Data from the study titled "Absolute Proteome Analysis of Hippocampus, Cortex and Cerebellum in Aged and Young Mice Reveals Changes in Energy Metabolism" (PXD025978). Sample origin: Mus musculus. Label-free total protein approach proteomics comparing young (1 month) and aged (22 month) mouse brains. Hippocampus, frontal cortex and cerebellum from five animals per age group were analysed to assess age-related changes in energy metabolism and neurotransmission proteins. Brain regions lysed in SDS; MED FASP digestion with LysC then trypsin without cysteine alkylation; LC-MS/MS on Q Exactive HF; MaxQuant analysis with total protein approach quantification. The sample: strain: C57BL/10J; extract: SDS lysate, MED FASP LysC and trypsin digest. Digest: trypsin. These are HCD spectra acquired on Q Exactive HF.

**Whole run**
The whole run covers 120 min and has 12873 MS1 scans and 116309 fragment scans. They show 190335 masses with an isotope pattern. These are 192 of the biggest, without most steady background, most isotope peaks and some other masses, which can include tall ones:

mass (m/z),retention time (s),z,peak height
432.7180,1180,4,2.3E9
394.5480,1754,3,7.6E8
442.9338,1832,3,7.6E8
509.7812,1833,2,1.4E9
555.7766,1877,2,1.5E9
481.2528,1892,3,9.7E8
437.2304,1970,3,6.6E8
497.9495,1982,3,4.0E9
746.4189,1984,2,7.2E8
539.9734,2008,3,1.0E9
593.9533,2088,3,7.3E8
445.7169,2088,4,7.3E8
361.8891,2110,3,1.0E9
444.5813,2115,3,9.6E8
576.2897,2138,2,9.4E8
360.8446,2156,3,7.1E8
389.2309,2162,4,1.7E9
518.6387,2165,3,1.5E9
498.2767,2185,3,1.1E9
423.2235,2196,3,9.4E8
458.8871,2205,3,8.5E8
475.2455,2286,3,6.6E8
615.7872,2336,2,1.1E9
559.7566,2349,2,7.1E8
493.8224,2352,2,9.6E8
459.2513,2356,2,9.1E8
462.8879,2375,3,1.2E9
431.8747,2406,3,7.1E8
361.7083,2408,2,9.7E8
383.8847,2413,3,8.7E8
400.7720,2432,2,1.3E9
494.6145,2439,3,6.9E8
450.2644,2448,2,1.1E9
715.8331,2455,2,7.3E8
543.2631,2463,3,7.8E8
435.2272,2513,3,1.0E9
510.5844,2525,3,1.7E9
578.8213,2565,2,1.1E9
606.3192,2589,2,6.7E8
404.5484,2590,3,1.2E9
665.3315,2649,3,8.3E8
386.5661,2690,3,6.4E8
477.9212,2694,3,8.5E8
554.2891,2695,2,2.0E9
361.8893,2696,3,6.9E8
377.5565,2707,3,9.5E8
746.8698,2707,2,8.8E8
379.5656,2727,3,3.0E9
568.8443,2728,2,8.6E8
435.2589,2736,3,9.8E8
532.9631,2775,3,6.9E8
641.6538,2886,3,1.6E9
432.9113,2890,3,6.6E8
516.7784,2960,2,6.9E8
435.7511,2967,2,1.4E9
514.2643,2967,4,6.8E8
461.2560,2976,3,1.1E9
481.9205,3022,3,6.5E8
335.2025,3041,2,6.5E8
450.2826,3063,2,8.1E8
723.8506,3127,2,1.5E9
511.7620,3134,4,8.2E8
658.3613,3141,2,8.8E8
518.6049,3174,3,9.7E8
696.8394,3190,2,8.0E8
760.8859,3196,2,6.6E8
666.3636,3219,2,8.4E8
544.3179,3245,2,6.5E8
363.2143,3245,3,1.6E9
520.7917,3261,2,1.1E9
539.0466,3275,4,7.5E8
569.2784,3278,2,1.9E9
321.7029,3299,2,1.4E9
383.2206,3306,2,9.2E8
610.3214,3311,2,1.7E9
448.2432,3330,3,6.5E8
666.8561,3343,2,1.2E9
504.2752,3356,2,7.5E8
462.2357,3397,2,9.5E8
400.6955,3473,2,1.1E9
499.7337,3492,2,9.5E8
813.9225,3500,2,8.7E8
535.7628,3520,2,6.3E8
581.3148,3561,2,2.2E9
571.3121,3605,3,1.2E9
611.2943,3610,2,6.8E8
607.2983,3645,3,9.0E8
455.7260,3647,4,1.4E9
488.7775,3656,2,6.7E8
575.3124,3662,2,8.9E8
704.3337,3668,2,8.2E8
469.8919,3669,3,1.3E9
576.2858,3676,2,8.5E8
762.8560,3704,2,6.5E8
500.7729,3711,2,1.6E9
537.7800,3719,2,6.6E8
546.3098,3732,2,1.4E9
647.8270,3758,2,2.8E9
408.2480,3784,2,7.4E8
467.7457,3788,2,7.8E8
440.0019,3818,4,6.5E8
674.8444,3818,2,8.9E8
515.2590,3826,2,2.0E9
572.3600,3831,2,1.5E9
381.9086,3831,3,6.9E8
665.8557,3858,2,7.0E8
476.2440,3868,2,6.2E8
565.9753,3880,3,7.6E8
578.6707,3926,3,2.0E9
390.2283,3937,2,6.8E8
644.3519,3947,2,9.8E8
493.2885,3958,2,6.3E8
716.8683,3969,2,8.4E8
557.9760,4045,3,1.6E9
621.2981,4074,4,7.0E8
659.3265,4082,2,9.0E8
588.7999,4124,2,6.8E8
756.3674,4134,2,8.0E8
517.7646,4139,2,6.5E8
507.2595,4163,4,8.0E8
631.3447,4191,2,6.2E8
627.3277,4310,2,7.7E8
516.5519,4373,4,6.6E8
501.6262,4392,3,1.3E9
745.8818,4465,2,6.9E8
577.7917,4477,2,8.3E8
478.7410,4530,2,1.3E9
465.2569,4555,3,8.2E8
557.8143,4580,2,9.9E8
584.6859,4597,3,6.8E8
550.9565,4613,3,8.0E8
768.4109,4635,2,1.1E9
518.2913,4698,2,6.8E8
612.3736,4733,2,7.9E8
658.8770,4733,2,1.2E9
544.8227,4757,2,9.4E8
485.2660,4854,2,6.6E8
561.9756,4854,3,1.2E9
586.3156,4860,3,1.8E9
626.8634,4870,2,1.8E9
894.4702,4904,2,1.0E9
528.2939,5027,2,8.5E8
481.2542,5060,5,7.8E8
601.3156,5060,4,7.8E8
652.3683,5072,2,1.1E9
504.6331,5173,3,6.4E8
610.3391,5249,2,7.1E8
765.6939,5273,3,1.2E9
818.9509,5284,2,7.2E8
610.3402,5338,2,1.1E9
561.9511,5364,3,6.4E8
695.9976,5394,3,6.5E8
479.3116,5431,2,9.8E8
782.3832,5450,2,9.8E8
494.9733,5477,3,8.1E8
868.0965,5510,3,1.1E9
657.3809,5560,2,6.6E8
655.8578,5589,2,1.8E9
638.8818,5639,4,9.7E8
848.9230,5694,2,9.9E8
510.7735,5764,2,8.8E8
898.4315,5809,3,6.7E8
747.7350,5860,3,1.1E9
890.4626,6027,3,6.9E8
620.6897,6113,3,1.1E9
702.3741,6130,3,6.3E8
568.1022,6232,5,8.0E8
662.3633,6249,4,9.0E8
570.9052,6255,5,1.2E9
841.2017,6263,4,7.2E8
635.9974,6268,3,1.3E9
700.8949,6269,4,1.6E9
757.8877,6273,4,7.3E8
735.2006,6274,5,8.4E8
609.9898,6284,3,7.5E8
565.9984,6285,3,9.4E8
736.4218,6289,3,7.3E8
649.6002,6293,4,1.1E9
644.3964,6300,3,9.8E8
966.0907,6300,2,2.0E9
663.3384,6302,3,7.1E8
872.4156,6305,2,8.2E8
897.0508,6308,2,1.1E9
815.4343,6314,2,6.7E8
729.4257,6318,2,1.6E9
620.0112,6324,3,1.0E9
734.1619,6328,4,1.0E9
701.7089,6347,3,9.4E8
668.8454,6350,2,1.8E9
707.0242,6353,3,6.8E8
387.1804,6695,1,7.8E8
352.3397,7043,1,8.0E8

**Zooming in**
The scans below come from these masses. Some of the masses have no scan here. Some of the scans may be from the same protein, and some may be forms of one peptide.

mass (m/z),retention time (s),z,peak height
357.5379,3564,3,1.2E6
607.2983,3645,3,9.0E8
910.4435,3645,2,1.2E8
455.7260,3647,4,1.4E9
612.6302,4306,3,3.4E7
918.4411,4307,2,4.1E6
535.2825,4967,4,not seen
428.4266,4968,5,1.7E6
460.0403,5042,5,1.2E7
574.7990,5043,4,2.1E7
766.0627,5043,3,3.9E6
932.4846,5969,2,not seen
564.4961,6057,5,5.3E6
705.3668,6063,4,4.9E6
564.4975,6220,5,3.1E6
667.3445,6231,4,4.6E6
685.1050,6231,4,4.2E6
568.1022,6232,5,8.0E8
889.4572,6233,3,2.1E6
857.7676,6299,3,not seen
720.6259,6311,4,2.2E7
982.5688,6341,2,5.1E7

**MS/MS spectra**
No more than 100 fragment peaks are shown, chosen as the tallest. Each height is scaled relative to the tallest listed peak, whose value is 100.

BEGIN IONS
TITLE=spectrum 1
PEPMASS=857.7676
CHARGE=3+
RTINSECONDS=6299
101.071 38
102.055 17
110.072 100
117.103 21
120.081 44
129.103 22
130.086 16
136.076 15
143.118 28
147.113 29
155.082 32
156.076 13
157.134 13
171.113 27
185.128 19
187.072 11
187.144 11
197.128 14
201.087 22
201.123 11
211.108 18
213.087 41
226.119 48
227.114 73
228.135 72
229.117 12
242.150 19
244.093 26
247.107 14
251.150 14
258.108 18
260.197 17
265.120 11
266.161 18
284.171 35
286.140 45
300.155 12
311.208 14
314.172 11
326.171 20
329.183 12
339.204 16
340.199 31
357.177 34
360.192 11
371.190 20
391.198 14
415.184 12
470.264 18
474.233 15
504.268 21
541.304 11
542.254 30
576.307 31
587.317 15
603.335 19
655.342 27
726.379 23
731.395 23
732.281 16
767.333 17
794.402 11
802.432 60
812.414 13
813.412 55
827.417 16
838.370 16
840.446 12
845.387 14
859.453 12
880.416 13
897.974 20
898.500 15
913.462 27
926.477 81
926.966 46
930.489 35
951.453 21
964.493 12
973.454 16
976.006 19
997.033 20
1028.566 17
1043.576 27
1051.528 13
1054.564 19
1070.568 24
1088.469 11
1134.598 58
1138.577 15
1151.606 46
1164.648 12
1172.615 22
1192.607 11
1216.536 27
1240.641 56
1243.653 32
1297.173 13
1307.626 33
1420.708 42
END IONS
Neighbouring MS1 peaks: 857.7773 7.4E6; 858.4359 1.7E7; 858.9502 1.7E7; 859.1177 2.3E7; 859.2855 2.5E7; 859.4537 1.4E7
Rank 1: VADALASAAGHLDDLPGALSALSDLHA
How sure: 90%
Source protein: Hemoglobin subunit alpha (Hba, P01942) (or a close relative)
Fragment ions: 110.07 imm H; 143.12 a_2; 171.11 b_2; 226.12 int(PGA); 227.11 y_2; 242.15 int(GAL); 258.11 int(ADA); 286.14 b_3; 300.16 int(DAL); 326.17 int(DLP); 329.18 a_4; 339.20 int(LPGA); 340.20 y_3; 357.18 b_4; 371.19 int(ADAL); 470.26 b_5; 541.30 b_6; 542.25 y_5; 576.31 y_12++; 655.34 y_6; 726.38 y_7; 813.41 y_8; 964.49 b_11; 1051.53 y_22++; 1151.61 y_12; 1192.61 b_13; 1307.63 b_14; 1420.71 b_15

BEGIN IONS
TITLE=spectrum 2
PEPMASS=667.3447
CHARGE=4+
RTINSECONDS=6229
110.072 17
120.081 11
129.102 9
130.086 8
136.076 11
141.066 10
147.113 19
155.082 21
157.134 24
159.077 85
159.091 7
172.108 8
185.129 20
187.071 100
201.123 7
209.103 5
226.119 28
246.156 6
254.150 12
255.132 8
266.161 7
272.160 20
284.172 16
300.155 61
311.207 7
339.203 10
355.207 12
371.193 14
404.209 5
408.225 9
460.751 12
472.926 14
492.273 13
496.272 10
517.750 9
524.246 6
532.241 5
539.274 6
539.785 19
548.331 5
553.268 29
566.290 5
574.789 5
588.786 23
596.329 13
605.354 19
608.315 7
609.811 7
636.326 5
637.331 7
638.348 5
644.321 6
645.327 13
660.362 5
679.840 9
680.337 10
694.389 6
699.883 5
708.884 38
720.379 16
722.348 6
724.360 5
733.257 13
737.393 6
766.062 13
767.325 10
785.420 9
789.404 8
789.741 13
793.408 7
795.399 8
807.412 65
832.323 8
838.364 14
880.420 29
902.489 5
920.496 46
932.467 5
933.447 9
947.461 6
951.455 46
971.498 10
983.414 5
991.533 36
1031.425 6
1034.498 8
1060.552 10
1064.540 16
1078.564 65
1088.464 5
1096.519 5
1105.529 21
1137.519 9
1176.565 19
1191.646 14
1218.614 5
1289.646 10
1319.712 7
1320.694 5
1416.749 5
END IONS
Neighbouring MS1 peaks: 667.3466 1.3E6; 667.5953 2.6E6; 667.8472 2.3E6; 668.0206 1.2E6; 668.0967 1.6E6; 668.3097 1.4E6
Rank 1: DALASAAGHLDDLPGALSALSDLHAHK
How sure: 99%
Source protein: Hemoglobin subunit alpha (Hba, P01942) (or a close relative)
Fragment ions: 110.07 imm H; 129.10 y_1-H2O; 130.09 y_1-NH3; 147.11 y_1; 155.08 int(PG); 157.13 int(AL-CO); 159.08 a_2; 185.13 int(AL); 187.07 b_2; 201.12 int(LS); 209.10 int(HA); 226.12 int(PGA); 266.16 y_2-H2O; 272.16 a_3; 284.17 y_2; 300.16 b_3; 339.20 int(LPGA); 355.21 y_3; 371.19 b_4; 404.21 y_7++; 460.75 y_8++; 472.93 y_14+++; 492.27 y_4; 496.27 y_9++; 539.79 y_10++; 596.33 y_11++; 605.35 y_5; 660.36 y_13++; 699.88 y_14-H2O++; 708.88 y_14++; 720.38 y_6; 766.06 y_23+++; 789.40 y_7-H2O; 789.74 y_24+++; 807.41 y_7; 902.49 y_8-H2O; 920.50 y_8; 991.53 y_9; 1060.55 y_10-H2O; 1078.56 y_10; 1137.52 b_12; 1191.65 y_11; 1319.71 y_13; 1416.75 y_14

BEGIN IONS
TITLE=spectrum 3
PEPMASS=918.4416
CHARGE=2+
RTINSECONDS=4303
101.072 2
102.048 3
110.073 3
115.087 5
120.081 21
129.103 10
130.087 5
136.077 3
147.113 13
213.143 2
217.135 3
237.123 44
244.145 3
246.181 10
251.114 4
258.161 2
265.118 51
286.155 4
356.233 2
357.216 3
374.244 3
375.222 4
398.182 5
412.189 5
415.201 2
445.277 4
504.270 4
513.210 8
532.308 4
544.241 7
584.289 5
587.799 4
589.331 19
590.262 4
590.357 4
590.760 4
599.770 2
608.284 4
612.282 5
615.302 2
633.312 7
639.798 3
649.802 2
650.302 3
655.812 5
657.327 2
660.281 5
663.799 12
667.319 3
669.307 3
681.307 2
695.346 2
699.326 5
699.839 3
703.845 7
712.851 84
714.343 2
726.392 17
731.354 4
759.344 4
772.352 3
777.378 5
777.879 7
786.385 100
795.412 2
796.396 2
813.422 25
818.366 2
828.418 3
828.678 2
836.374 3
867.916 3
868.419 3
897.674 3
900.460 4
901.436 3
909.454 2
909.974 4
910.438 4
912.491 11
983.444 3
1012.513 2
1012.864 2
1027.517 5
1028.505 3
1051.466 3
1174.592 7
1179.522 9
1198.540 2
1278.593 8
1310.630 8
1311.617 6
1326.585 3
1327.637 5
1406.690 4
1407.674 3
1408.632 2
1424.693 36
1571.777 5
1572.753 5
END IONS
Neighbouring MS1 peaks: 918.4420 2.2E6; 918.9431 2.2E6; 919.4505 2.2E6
Rank 1: TYFPH(ox)FDVSHGSAQVK
How sure: 85%
Source protein: Hemoglobin subunit alpha (Hba, P01942) (or a close relative)
Fragment ions: 101.07 imm Q; 110.07 imm H; 120.08 imm F; 129.10 y_1-H2O; 130.09 y_1-NH3; 136.08 imm Y; 147.11 y_1; 237.12 a_2; 246.18 y_2; 251.11 int(PH(ox)); 265.12 b_2; 356.23 y_3-H2O; 357.22 y_3-NH3; 374.24 y_3; 398.18 int(FPH(ox)); 412.19 b_3; 445.28 y_4; 513.21 int(PH(ox)FD); 532.31 y_5; 587.80 y_11++; 589.33 y_6; 612.28 int(PH(ox)FDV); 655.81 y_12-NH3++; 703.85 y_13-H2O++; 712.85 y_13++; 726.39 y_7; 777.38 y_14-H2O++; 777.88 y_14-NH3++; 786.39 y_14++; 795.41 y_8-H2O; 796.40 y_8-NH3; 813.42 y_8; 867.92 y_15++; 868.42 y_15++ isotope; 912.49 y_9; 1027.52 y_10; 1174.59 y_11; 1327.64 y_12; 1406.69 y_13-H2O; 1407.67 y_13-NH3; 1424.69 y_13

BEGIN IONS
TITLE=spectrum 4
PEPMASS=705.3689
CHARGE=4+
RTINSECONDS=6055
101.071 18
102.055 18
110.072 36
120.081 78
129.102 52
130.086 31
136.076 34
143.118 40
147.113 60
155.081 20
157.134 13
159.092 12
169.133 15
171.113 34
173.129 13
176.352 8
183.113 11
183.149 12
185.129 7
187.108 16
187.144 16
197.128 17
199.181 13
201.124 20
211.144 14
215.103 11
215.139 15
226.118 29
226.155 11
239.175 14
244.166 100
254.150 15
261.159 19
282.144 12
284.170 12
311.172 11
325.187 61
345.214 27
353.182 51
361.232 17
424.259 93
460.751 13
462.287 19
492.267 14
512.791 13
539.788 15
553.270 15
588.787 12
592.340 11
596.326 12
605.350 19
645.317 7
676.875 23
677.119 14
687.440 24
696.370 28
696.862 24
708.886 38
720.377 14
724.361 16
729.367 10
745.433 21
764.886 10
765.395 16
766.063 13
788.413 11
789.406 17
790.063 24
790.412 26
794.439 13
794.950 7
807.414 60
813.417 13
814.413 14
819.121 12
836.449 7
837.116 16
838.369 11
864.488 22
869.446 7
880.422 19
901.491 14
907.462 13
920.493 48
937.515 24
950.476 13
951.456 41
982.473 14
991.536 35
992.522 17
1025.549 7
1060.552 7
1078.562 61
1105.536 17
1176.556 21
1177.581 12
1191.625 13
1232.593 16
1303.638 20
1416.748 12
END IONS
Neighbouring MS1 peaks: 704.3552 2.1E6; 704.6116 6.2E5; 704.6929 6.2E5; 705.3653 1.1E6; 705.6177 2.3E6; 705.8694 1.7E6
Rank 1: VAD(-h2o)ALASAAGHLDDLPGALSALSDLHAHK
How sure: 30%
Also possible: VADALASAAGHLD(-h2o)DLPGALSALSDLHAHK 25%; VADALASAAGHLDD(-h2o)LPGALSALSDLHAHK 25%; VADALAS(-h2o)AAGHLDDLPGALSALSDLHAHK 10%
Source protein: Hemoglobin subunit alpha (Hba, P01942) (or a close relative)
Fragment ions (first sequence): 110.07 imm H; 129.10 y_1-H2O; 130.09 y_1-NH3; 143.12 a_2; 147.11 y_1; 171.11 b_2; 226.12 int(PGA); 282.14 int(D(-h2o)AL); 284.17 y_2; 353.18 int(AD(-h2o)AL); 460.75 y_8++; 492.27 y_4; 539.79 y_10++; 596.33 y_11++; 605.35 y_5; 645.32 b_14++; 708.89 y_14++; 720.38 y_6; 766.06 y_23+++; 789.41 y_7-H2O; 807.41 y_7; 814.41 b_18++; 920.49 y_8; 991.54 y_9; 1060.55 y_10-H2O; 1078.56 y_10; 1191.63 y_11; 1416.75 y_14

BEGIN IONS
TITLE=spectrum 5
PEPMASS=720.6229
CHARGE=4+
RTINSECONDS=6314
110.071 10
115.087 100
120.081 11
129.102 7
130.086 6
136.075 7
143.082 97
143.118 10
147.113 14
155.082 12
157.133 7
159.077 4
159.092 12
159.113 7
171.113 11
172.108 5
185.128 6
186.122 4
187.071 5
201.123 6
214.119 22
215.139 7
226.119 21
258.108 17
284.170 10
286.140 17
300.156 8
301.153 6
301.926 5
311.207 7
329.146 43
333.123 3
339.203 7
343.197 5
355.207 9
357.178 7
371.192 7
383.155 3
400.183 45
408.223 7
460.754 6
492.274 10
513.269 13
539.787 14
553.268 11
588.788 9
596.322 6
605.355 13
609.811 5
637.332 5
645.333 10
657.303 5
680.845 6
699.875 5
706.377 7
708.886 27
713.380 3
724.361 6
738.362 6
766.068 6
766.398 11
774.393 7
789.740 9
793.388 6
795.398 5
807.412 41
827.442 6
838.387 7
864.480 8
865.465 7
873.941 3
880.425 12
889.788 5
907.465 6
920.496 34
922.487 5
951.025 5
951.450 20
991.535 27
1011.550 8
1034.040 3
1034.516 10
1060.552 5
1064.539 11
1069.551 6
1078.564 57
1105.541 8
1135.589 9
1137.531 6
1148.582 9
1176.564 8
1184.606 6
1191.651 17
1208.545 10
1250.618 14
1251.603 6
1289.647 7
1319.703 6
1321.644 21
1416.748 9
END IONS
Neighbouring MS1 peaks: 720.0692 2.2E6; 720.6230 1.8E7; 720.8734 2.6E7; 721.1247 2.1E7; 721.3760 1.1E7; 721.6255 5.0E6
Compared with scan 2, the neutral mass is about 213.11 Da heavier. The peaks in common include scan 2's y_10++, y_11, y_11++, y_13, y_14, y_14++, y_23+++ and y_24+++. Moved by the same mass: scan 2's b_2 to 400.18 (b_4 here), b_3 to 513.27 (b_5 here).
Rank 1: (carb)-VADALASAAGHLDDLPGALSALSDLHAHK
How sure: 85%
Source protein: Hemoglobin subunit alpha (Hba, P01942) (or a close relative)
Fragment ions: 110.07 imm H; 115.09 a_1; 129.10 y_1-H2O; 130.09 y_1-NH3; 143.08 b_1; 147.11 y_1; 155.08 int(PG); 157.13 int(AL-CO); 159.08 int(AS); 185.13 int(AL); 186.12 a_2; 187.07 int(AD); 201.12 int(LS); 214.12 b_2; 226.12 int(PGA); 258.11 int(ADA); 284.17 y_2; 300.16 int(DAL); 301.15 a_3; 329.15 b_3; 339.20 int(LPGA); 343.20 int(ALAS); 355.21 y_3; 371.19 int(ADAL); 400.18 b_4; 460.75 y_8++; 492.27 y_4; 513.27 b_5; 539.79 y_10++; 596.32 y_11++; 605.36 y_5; 699.88 y_14-H2O++; 708.89 y_14++; 713.38 y_21+++; 724.36 b_8-H2O; 766.07 y_23+++; 766.40 y_23+++ isotope; 789.74 y_24+++; 795.40 b_9-H2O; 807.41 y_7; 827.44 y_25+++; 920.50 y_8; 991.54 y_9; 1034.04 y_20++; 1060.55 y_10-H2O; 1069.55 y_21++; 1078.56 y_10; 1148.58 y_23++; 1191.65 y_11; 1289.65 b_27-H2O++; 1319.70 y_13; 1416.75 y_14

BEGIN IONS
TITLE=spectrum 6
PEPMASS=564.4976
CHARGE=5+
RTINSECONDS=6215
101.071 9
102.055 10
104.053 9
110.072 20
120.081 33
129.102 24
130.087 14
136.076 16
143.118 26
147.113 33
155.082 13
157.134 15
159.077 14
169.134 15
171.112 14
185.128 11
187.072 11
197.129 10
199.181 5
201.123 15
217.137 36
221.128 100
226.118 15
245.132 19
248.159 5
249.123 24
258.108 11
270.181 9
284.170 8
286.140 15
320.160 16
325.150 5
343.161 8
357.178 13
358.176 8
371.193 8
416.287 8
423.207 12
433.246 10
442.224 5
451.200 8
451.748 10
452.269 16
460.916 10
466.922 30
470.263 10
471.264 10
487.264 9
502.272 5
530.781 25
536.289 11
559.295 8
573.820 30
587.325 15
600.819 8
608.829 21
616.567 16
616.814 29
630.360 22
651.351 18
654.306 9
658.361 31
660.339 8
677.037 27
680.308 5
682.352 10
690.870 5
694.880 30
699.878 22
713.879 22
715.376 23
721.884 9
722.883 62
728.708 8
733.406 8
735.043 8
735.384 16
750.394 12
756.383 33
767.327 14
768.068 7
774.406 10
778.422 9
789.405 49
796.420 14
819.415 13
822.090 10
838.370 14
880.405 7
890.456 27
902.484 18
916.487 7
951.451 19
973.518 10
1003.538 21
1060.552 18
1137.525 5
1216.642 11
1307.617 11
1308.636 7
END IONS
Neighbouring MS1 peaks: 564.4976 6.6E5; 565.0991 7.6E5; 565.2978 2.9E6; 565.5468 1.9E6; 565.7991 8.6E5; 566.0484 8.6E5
Against scan 1, this peptide measures about 247.17 Da heavier. Shared peaks include scan 1's b_2, b_3, b_4, b_5 and b_14. Moved by the same mass, divided by the ion's charge: that scan's y_12++ to 699.88 (y_14++ here).
Rank 1: VADALASAAGHLDDLPGALSALSD(-h2o)LHAHK
How sure: 65%
Also possible: VADALASAAGHLDDLPGALSALS(-h2o)DLHAHK 20%
Source protein: Hemoglobin subunit alpha (Hba, P01942) (or a close relative)
Fragment ions (first sequence): 110.07 imm H; 129.10 y_1-H2O; 130.09 y_1-NH3; 143.12 a_2; 147.11 y_1; 171.11 b_2; 226.12 int(PGA); 258.11 int(ADA); 284.17 y_2; 286.14 b_3; 357.18 b_4; 371.19 int(ADAL); 451.75 y_8++; 466.92 y_14+++; 470.26 b_5; 487.26 y_9++; 530.78 y_10++; 587.33 y_11++; 651.35 y_13++; 654.31 b_14++; 690.87 y_14-H2O++; 699.88 y_14++; 789.41 y_7; 822.09 b_26+++; 902.48 y_8; 973.52 y_9; 1060.55 y_10; 1307.62 b_14

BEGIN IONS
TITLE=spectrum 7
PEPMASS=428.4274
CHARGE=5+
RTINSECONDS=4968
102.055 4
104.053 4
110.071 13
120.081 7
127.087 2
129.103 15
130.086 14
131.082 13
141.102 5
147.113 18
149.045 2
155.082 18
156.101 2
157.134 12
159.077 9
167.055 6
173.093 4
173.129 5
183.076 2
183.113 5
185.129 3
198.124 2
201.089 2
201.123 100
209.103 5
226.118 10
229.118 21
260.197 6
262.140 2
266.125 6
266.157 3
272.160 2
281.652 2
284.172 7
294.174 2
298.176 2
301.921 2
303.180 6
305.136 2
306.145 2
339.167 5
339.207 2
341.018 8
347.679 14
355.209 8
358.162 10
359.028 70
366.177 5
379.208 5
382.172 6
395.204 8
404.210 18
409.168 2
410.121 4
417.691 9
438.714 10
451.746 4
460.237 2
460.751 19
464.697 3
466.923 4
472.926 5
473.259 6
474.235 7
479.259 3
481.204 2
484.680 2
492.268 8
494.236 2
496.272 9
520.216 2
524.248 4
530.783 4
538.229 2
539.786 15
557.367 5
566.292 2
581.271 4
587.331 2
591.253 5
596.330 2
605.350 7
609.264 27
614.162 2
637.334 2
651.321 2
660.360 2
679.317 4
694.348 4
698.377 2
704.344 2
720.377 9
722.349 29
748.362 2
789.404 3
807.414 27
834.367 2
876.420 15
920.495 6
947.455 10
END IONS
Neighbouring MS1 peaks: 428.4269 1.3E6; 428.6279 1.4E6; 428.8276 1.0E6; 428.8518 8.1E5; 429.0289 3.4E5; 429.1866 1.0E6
Against scan 2, the neutral mass is about 528.25 Da lighter. The peaks in common include scan 2's y_7++, y_8, y_8++, y_9++, y_10++, y_11++, y_13++ and y_14+++. Moved by the same mass: scan 2's b_12 to 609.26 (b_6 here).
Rank 1: AGHLDDLPGALSALSDLHAHK
How sure: 99%
Source protein: Hemoglobin subunit alpha (Hba, P01942) (or a close relative)
Fragment ions: 110.07 imm H; 127.09 int(PG-CO); 129.10 y_1-H2O; 130.09 y_1-NH3; 131.08 int(SA-CO); 147.11 y_1; 155.08 int(PG); 157.13 int(AL-CO); 159.08 int(SA); 173.13 int(LS-CO); 183.11 int(LS-H2O); 185.13 int(AL); 201.12 int(LS); 209.10 int(HA); 226.12 int(PGA); 229.12 int(LD); 266.13 b_3; 272.16 int(ALS); 284.17 y_2; 303.18 y_5++; 305.14 b_6++; 355.21 y_3; 366.18 int(HLD); 379.21 b_4; 395.20 y_7-H2O++; 404.21 y_7++; 438.71 b_9++; 451.75 y_8-H2O++; 460.75 y_8++; 472.93 y_14+++; 473.26 y_14+++ isotope; 474.24 b_10++; 481.20 int(HLDD); 492.27 y_4; 494.24 b_5; 496.27 y_9++; 539.79 y_10++; 581.27 a_6; 591.25 b_6-H2O; 596.33 y_11++; 605.35 y_5; 609.26 b_6; 660.36 y_13++; 694.35 a_7; 704.34 b_7-H2O; 720.38 y_6; 722.35 b_7; 789.40 y_7-H2O; 807.41 y_7; 876.42 b_9; 920.50 y_8; 947.46 b_10

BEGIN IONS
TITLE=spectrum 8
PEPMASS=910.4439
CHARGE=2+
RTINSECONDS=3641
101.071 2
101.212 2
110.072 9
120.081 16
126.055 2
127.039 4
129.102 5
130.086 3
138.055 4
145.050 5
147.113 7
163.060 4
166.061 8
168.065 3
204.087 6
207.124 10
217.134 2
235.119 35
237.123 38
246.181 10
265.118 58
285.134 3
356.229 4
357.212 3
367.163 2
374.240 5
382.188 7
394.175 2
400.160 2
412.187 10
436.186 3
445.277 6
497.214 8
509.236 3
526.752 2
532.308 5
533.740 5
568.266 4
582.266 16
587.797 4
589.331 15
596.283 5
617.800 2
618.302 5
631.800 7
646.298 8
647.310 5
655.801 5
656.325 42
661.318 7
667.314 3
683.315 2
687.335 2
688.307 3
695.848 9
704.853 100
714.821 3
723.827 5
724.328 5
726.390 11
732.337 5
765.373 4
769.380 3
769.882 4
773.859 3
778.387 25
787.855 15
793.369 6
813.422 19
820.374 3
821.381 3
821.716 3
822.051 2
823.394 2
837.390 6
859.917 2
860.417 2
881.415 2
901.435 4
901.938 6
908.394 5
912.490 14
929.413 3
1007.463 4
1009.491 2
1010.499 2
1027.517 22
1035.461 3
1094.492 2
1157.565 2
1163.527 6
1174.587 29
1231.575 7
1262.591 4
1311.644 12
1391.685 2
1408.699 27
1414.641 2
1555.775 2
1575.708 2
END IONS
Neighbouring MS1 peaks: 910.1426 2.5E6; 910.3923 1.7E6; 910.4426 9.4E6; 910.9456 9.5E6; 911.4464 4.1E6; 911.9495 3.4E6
Relative to scan 3, the neutral mass is about 16.00 Da lighter. Shared peaks include that scan's y_5, y_6, y_7, y_8, y_9, y_10, y_11 and y_11++. Moved by the same mass, divided by the ion's charge: scan 3's y_12 to 1311.64, y_13 to 1408.70, y_13++ to 704.85, y_14++ to 778.39, y_15++ to 859.92.
Rank 1: TYFPHFDVSHGSAQVK
How sure: 99%
Source protein: Hemoglobin subunit alpha (Hba, P01942) (or a close relative)
Fragment ions: 101.07 imm Q; 110.07 imm H; 120.08 imm F; 129.10 y_1-H2O; 130.09 y_1-NH3; 147.11 y_1; 207.12 int(PH-CO); 235.12 int(PH); 237.12 a_2; 246.18 y_2; 265.12 b_2; 285.13 int(HF); 356.23 y_3-H2O; 357.21 y_3-NH3; 374.24 y_3; 382.19 int(FPH); 394.18 b_3-H2O; 400.16 int(HFD); 412.19 b_3; 445.28 y_4; 497.21 int(PHFD); 509.24 b_4; 532.31 y_5; 587.80 y_11++; 589.33 y_6; 596.28 int(PHFDV); 618.30 a_5; 646.30 b_5; 656.33 y_12++; 683.32 int(PHFDVS); 688.31 b_12++; 695.85 y_13-H2O++; 704.85 y_13++; 714.82 b_13-H2O++; 723.83 b_13++; 724.33 b_13++ isotope; 726.39 y_7; 765.37 a_6; 769.38 y_14-H2O++; 769.88 y_14-H2O++ isotope; 778.39 y_14++; 787.86 b_14++; 793.37 b_6; 813.42 y_8; 837.39 b_15++; 859.92 y_15++; 860.42 y_15++ isotope; 901.44 prec-H2O++; 901.94 prec-NH3++; 908.39 b_7; 912.49 y_9; 1007.46 b_8; 1010.50 y_10-NH3; 1027.52 y_10; 1094.49 b_9; 1157.57 y_11-NH3; 1174.59 y_11; 1311.64 y_12; 1408.70 y_13; 1555.78 y_14

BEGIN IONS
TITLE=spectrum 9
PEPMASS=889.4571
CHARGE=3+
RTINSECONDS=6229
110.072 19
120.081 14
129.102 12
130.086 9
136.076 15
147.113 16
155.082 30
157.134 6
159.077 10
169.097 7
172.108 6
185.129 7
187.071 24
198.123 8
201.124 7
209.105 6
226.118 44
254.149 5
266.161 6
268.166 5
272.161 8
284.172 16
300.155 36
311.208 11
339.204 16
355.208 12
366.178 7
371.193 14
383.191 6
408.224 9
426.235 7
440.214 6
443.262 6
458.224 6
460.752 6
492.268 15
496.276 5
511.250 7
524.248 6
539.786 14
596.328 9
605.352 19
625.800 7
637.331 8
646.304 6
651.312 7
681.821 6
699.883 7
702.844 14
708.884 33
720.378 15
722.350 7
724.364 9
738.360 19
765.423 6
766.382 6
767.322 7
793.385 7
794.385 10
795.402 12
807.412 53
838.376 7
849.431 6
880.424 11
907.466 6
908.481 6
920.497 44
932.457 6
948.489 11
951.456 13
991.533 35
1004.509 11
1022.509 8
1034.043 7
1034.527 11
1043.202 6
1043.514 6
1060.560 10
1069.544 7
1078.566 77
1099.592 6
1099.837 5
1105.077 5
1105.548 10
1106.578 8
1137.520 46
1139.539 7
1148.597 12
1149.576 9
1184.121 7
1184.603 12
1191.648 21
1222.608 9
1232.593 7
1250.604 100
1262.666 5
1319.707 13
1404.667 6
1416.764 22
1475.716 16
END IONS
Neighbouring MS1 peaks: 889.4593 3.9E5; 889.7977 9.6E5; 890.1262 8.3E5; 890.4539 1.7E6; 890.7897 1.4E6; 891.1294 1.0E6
The same neutral mass as scan 2, in a different charge state and at about the same time. Recurring here: that scan's y_9++, y_10, y_10++, y_11, y_11++, y_13, y_14 and y_14++.
Rank 1: DALASAAGHLDDLPGALSALSDLHAHK
How sure: 99%
Source protein: Hemoglobin subunit alpha (Hba, P01942) (or a close relative)
Fragment ions: 110.07 imm H; 129.10 y_1-H2O; 130.09 y_1-NH3; 147.11 y_1; 155.08 int(PG); 157.13 int(AL-CO); 159.08 a_2; 185.13 int(AL); 187.07 b_2; 201.12 int(LS); 209.11 int(HA); 226.12 int(PGA); 266.16 y_2-H2O; 268.17 int(LPG); 272.16 a_3; 284.17 y_2; 300.16 b_3; 339.20 int(LPGA); 355.21 y_3; 366.18 int(HLD); 371.19 b_4; 383.19 int(DLPG); 426.24 int(PGALS); 440.21 b_5-H2O; 458.22 b_5; 460.75 y_8++; 492.27 y_4; 496.28 y_9++; 511.25 b_6-H2O; 539.79 y_10++; 596.33 y_11++; 605.35 y_5; 625.80 b_13++; 699.88 y_14-H2O++; 702.84 b_15++; 708.88 y_14++; 720.38 y_6; 738.36 b_16++; 765.42 y_15++; 766.38 a_9; 794.39 b_9; 807.41 y_7; 907.47 b_10; 920.50 y_8; 991.53 y_9; 1034.04 y_20++; 1060.56 y_10-H2O; 1069.54 y_21++; 1078.57 y_10; 1105.08 y_22++; 1137.52 b_12; 1148.60 y_23++; 1191.65 y_11; 1222.61 a_13; 1232.59 b_13-H2O; 1250.60 b_13; 1319.71 y_13; 1404.67 b_15; 1416.76 y_14; 1475.72 b_16

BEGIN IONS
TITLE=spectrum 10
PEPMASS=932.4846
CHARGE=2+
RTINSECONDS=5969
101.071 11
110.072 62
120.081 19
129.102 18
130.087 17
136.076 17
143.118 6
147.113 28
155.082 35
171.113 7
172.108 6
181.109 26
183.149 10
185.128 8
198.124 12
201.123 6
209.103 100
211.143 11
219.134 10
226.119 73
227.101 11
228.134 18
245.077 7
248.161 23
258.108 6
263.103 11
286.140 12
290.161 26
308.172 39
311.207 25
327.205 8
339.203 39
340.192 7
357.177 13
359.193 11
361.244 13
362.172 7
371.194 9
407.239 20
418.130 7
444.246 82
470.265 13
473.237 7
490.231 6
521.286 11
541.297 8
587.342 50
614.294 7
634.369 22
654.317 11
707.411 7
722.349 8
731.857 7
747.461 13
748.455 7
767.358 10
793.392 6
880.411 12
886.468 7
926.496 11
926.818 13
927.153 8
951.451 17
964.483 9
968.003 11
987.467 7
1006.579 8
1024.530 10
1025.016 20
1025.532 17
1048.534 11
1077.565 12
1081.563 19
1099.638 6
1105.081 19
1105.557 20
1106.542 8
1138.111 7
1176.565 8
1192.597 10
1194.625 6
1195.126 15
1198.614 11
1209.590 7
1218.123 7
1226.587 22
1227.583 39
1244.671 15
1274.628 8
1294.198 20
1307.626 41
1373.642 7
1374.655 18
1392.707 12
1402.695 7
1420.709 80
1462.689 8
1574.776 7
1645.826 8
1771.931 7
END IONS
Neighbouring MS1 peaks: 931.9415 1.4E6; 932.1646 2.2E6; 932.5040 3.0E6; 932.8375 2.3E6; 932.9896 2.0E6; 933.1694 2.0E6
Compared with scan 1, the neutral mass is about 707.33 Da lighter. Shared peaks include that scan's b_3, b_4, b_5, b_6, b_11, b_13, b_14 and b_15.
Rank 1: VADALASAAGHLDDLPGALS
How sure: 90%
Source protein: Hemoglobin subunit alpha (Hba, P01942) (or a close relative)
Fragment ions: 110.07 imm H; 143.12 a_2; 171.11 b_2; 201.12 y_2-H2O; 219.13 y_2; 226.12 int(PGA); 258.11 int(ADA); 286.14 b_3; 308.17 int(GHL); 339.20 int(LPGA); 357.18 b_4; 371.19 int(ADAL); 444.25 y_5; 470.27 b_5; 541.30 b_6; 654.32 b_14++; 964.48 b_11; 1077.57 b_12; 1192.60 b_13; 1307.63 b_14; 1392.71 a_15; 1402.70 b_15-H2O; 1420.71 b_15; 1574.78 b_17; 1645.83 b_18

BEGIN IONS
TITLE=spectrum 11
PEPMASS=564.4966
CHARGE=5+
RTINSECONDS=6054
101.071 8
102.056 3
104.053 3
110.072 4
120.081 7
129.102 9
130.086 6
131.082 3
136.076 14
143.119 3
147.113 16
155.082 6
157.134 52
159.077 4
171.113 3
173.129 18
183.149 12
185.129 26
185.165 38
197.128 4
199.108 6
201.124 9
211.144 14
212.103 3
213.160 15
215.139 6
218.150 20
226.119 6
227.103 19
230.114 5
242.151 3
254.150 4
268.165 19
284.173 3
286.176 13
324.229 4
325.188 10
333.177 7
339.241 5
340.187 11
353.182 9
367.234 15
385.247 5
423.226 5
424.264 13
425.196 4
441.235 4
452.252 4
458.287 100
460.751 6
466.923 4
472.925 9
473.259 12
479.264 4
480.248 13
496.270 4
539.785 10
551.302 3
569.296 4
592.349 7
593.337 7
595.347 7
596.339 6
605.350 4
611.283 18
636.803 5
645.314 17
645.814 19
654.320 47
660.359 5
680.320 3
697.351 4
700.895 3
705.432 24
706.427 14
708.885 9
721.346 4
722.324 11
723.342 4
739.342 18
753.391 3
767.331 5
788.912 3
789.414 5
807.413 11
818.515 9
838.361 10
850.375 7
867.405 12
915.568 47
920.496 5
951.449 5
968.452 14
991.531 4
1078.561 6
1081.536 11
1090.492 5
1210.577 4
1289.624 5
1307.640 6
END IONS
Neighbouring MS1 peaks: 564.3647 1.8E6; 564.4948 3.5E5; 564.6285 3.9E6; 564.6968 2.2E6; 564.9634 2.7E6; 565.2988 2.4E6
Rank 1: no peptide assigned

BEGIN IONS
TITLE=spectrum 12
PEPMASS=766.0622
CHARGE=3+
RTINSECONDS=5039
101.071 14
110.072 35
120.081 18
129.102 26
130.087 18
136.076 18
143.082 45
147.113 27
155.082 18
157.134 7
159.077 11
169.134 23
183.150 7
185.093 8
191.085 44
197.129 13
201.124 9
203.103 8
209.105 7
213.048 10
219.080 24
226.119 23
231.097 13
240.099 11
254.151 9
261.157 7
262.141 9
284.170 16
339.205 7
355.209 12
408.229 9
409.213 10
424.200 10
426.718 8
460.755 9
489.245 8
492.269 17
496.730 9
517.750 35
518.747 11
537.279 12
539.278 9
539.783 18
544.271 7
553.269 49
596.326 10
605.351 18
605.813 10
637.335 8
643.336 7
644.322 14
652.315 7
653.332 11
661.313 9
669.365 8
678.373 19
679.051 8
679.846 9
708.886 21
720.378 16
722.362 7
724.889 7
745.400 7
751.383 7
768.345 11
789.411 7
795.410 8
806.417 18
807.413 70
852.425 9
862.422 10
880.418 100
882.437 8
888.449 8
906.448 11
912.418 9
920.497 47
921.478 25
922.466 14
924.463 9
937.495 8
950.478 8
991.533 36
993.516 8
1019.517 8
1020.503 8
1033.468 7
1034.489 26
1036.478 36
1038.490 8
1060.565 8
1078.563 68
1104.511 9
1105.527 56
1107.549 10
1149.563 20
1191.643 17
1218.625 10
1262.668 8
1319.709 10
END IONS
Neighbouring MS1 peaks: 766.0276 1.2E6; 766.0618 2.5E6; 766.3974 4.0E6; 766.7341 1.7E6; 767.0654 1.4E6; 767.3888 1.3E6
Against scan 7, this peptide measures about 158.06 Da heavier. Recurring here: scan 7's y_4, y_5, y_6, y_7, y_8, y_8++, y_10++ and y_11++. Shifted by that mass: that scan's b_3 to 424.20 (b_5 here), b_4 to 537.28 (b_6 here), b_5 to 652.32 (b_7 here), b_7 to 880.42 (b_9 here), b_9 to 1034.49 (b_11 here).
Rank 1: SAAGHLDDLPGALSALSDLHAHK
How sure: 99%
Source protein: Hemoglobin subunit alpha (Hba, P01942) (or a close relative)
Fragment ions: 110.07 imm H; 129.10 y_1-H2O; 130.09 y_1-NH3; 143.08 int(AA); 147.11 y_1; 155.08 int(PG); 159.08 b_2; 201.12 int(LS); 209.11 int(HA); 226.12 int(PGA); 284.17 y_2; 339.21 int(LPGA); 355.21 y_3; 424.20 b_5; 460.76 y_8++; 489.25 b_10++; 492.27 y_4; 517.75 b_11++; 537.28 b_6; 539.78 y_10++; 544.27 b_12-H2O++; 553.27 b_12++; 596.33 y_11++; 605.35 y_5; 644.32 b_14-H2O++; 652.32 b_7; 653.33 b_14++; 679.85 b_15-H2O++; 708.89 y_14++; 720.38 y_6; 745.40 b_16++; 789.41 y_7-H2O; 807.41 y_7; 852.43 a_9; 862.42 b_9-H2O; 880.42 b_9; 920.50 y_8; 991.53 y_9; 1034.49 b_11; 1060.57 y_10-H2O; 1078.56 y_10; 1105.53 b_12; 1191.64 y_11; 1218.63 b_13; 1262.67 y_12; 1319.71 y_13

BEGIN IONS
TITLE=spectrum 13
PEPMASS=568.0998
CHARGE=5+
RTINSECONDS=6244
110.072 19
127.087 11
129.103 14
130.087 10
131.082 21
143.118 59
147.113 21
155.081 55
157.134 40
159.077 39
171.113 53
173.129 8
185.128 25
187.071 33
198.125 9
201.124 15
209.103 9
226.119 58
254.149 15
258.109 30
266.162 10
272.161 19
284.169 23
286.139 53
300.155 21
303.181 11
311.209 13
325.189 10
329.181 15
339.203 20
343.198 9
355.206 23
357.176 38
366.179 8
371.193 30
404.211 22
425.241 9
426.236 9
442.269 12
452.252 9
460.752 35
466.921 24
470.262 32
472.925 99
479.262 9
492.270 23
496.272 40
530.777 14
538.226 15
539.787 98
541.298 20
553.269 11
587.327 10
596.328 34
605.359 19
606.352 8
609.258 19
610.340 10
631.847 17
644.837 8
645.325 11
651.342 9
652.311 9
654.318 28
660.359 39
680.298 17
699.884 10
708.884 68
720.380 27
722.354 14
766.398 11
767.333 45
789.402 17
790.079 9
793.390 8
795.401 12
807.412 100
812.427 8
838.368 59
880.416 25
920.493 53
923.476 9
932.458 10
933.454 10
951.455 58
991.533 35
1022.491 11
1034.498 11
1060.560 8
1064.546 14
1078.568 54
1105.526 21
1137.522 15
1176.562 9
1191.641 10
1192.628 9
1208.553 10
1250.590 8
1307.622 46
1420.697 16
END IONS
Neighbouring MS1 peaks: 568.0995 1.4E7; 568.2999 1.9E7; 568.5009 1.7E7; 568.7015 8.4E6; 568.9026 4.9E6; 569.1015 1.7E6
Compared with scan 5, the neutral mass is about 43.00 Da lighter. Recurring here: that scan's y_8, y_8++, y_9, y_10, y_10++, y_11, y_11++ and y_14++. Moved by the same mass: scan 5's b_2 to 171.11, b_3 to 286.14, b_4 to 357.18, b_5 to 470.26.
Rank 1: VADALASAAGHLDDLPGALSALSDLHAHK
How sure: 99%
Source protein: Hemoglobin subunit alpha (Hba, P01942) (or a close relative)
Fragment ions: 110.07 imm H; 127.09 int(PG-CO); 129.10 y_1-H2O; 130.09 y_1-NH3; 131.08 int(AS-CO); 143.12 a_2; 147.11 y_1; 155.08 int(PG); 157.13 int(AL-CO); 159.08 int(AS); 171.11 b_2; 173.13 int(LS-CO); 185.13 int(AL); 187.07 int(AD); 201.12 int(LS); 209.10 int(HA); 226.12 int(PGA); 254.15 int(LAS-H2O); 258.11 int(ADA); 266.16 y_2-H2O; 272.16 int(LAS); 284.17 y_2; 286.14 b_3; 300.16 int(DAL); 303.18 y_5++; 329.18 a_4; 339.20 int(LPGA); 343.20 int(ALAS); 355.21 y_3; 357.18 b_4; 366.18 int(HLD); 371.19 int(ADAL); 404.21 y_7++; 426.24 int(PGALS); 442.27 a_5; 452.25 b_5-H2O; 460.75 y_8++; 470.26 b_5; 472.93 y_14+++; 492.27 y_4; 496.27 y_9++; 530.78 y_10-H2O++; 539.79 y_10++; 541.30 b_6; 587.33 y_11-H2O++; 596.33 y_11++; 605.36 y_5; 631.85 y_12++; 654.32 b_14++; 660.36 y_13++; 699.88 y_14-H2O++; 708.88 y_14++; 720.38 y_6; 789.40 y_7-H2O; 807.41 y_7; 920.49 y_8; 923.48 b_20++; 991.53 y_9; 1060.56 y_10-H2O; 1078.57 y_10; 1191.64 y_11; 1307.62 b_14; 1420.70 b_15

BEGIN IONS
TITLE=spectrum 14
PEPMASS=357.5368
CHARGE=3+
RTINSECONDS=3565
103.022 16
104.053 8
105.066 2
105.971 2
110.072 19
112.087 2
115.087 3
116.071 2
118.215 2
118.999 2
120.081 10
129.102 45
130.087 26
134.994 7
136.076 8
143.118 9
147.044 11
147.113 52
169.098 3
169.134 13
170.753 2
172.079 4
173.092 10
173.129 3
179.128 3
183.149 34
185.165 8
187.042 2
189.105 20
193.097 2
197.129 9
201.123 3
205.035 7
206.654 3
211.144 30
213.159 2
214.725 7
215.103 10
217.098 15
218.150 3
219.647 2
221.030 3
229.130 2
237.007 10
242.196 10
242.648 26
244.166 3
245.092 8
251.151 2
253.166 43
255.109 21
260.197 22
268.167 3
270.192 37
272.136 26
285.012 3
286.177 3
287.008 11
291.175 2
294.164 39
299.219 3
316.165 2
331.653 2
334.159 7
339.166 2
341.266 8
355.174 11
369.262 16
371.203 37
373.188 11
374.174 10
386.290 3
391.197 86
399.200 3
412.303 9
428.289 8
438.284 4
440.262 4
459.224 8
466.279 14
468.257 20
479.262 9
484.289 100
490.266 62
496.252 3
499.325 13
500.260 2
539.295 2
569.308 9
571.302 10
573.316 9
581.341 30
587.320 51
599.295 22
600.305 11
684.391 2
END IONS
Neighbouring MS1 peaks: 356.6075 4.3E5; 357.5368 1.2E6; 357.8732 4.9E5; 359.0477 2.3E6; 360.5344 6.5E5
Rank 1: LRVDPVN(-nh3)FK
How sure: 75%
Source protein: Hemoglobin subunit alpha (Hba, P01942) (or a close relative), if the peptide is right
Fragment ions: 112.09 imm R-NH3; 120.08 imm F; 129.10 y_1-H2O; 130.09 y_1-NH3; 147.11 y_1; 169.13 int(PV-CO); 197.13 int(PV); 215.10 int(VD); 217.10 int(N(-nh3)F-CO); 242.20 a_2; 242.65 b_4++; 245.09 int(N(-nh3)F); 253.17 b_2-NH3; 270.19 b_2; 291.18 b_5++; 294.16 y_5++; 341.27 a_3; 369.26 b_3; 371.20 int(RVD); 373.19 y_3-H2O; 374.17 y_3-NH3; 391.20 y_3; 466.28 b_4-H2O; 468.26 int(RVDP); 479.26 y_8++; 484.29 b_4; 490.27 y_4; 581.34 b_5; 587.32 y_5

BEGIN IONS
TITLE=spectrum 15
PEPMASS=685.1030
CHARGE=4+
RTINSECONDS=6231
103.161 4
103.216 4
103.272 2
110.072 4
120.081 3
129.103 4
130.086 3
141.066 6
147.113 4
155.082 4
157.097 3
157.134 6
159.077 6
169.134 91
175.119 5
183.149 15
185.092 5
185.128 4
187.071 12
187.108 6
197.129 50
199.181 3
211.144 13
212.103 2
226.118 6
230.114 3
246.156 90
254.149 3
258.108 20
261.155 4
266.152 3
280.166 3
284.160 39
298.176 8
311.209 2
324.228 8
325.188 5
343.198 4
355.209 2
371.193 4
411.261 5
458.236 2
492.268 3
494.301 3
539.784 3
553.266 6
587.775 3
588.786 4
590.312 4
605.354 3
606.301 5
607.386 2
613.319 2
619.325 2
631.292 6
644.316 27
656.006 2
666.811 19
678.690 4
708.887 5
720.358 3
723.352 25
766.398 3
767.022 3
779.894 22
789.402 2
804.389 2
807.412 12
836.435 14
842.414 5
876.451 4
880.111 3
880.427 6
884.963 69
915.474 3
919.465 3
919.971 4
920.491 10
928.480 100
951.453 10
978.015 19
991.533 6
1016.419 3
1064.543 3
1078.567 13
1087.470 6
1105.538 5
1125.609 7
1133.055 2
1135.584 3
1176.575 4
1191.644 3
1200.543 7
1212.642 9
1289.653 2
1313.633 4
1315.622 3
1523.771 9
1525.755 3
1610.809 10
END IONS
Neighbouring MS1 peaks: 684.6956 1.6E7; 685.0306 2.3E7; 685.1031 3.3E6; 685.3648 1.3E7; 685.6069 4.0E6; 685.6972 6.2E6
Compared with scan 2, this peptide measures about 71.03 Da heavier. The two peak together, so the shorter may have broken off the longer in the ion source. The peaks in common include that scan's y_5, y_7, y_8, y_9, y_10, y_10++, y_11 and y_14++. Moved by the same mass: scan 2's b_2 to 258.11 (b_3 here), b_3 to 371.19 (b_4 here).
Rank 1: ADALASAAGHLDDLPGALSALSDLHAHK
How sure: 90%
Source protein: Hemoglobin subunit alpha (Hba, P01942) (or a close relative)
Fragment ions: 110.07 imm H; 129.10 y_1-H2O; 130.09 y_1-NH3; 147.11 y_1; 159.08 a_2; 187.07 b_2; 226.12 int(PGA); 230.11 a_3; 258.11 b_3; 343.20 a_4; 355.21 y_3; 371.19 b_4; 492.27 y_4; 539.78 y_10++; 605.35 y_5; 708.89 y_14++; 789.40 y_7-H2O; 807.41 y_7; 920.49 y_8; 928.48 y_18-NH3++; 991.53 y_9; 1078.57 y_10; 1191.64 y_11

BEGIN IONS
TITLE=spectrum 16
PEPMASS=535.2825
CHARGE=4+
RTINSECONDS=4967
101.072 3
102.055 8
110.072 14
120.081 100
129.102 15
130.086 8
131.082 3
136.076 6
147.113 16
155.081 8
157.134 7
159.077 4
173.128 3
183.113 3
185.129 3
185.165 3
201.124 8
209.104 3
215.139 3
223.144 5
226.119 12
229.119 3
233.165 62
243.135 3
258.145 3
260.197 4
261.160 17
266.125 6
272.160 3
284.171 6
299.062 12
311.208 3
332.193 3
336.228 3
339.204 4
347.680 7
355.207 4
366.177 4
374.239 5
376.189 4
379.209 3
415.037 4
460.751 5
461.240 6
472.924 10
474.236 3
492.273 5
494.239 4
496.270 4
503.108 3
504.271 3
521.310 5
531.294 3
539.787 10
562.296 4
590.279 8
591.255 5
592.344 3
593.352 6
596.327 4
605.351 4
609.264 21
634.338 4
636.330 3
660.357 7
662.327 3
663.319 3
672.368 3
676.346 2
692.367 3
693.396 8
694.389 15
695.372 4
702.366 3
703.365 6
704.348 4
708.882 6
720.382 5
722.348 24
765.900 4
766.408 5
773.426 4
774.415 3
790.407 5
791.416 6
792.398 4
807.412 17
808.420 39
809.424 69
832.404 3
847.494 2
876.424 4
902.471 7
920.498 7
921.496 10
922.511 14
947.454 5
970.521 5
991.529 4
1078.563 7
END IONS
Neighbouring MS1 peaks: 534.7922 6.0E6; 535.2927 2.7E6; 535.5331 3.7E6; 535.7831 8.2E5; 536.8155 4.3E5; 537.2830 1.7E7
The same neutral mass as scan 7, in a different charge state and at about the same time. The peaks in common include scan 7's y_7, y_8, y_8++, y_9++, y_10++, y_11++, y_13++ and y_14+++.
Rank 1: AGHLDDLPGALSALSDLHAHK
How sure: 99%
Source protein: Hemoglobin subunit alpha (Hba, P01942) (or a close relative)
Fragment ions: 101.07 a_2; 110.07 imm H; 129.10 y_1-H2O; 130.09 y_1-NH3; 147.11 y_1; 226.12 int(PGA); 266.13 b_3; 272.16 int(ALS); 284.17 y_2; 339.20 int(LPGA); 355.21 y_3; 366.18 int(HLD); 379.21 b_4; 460.75 y_8++; 472.92 y_14+++; 474.24 b_10++; 492.27 y_4; 494.24 b_5; 496.27 y_9++; 539.79 y_10++; 591.26 b_6-H2O; 596.33 y_11++; 605.35 y_5; 609.26 b_6; 660.36 y_13++; 702.37 y_6-H2O; 708.88 y_14++; 720.38 y_6; 722.35 b_7; 807.41 y_7; 876.42 b_9; 920.50 y_8; 947.45 b_10; 991.53 y_9; 1078.56 y_10

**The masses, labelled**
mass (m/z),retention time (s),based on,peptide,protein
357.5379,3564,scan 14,LRVDPVN(-nh3)FK (uncertain),"Hba (or a close relative), if the peptide is right"
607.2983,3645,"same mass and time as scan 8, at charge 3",TYFPHFDVSHGSAQVK,Hba (or a close relative)
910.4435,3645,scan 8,TYFPHFDVSHGSAQVK,Hba (or a close relative)
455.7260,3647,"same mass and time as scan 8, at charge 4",TYFPHFDVSHGSAQVK,Hba (or a close relative)
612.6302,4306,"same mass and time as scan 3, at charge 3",TYFPH(ox)FDVSHGSAQVK,Hba (or a close relative)
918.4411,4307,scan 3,TYFPH(ox)FDVSHGSAQVK,Hba (or a close relative)
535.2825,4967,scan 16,AGHLDDLPGALSALSDLHAHK,Hba (or a close relative)
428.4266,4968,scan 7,AGHLDDLPGALSALSDLHAHK,Hba (or a close relative)
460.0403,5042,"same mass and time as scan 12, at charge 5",SAAGHLDDLPGALSALSDLHAHK,Hba (or a close relative)
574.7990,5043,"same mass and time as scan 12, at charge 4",SAAGHLDDLPGALSALSDLHAHK,Hba (or a close relative)
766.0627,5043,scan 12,SAAGHLDDLPGALSALSDLHAHK,Hba (or a close relative)
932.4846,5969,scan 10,VADALASAAGHLDDLPGALS,Hba (or a close relative)
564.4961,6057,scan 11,unlabelled,-
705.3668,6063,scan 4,VAD(-h2o)ALASAAGHLDDLPGALSALSDLHAHK (site uncertain),Hba (or a close relative)
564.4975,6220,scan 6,VADALASAAGHLDDLPGALSALSD(-h2o)LHAHK (site uncertain),Hba (or a close relative)
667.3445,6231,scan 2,DALASAAGHLDDLPGALSALSDLHAHK,Hba (or a close relative)
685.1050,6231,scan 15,ADALASAAGHLDDLPGALSALSDLHAHK,Hba (or a close relative)
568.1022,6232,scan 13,VADALASAAGHLDDLPGALSALSDLHAHK,Hba (or a close relative)
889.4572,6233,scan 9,DALASAAGHLDDLPGALSALSDLHAHK,Hba (or a close relative)
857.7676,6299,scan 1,VADALASAAGHLDDLPGALSALSDLHA,Hba (or a close relative)
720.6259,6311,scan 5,(carb)-VADALASAAGHLDDLPGALSALSDLHAHK,Hba (or a close relative)
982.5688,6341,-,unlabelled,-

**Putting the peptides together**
- Scans 1, 2, 3, 4, 5, 6, 7, 8, 9, 10, 12, 13, 15 and 16: 8 peptides of Hemoglobin subunit alpha (Hba, P01942). These scans cover residues 42-57 and 63-91 of its 142 residues. Scan 14 may belong here too.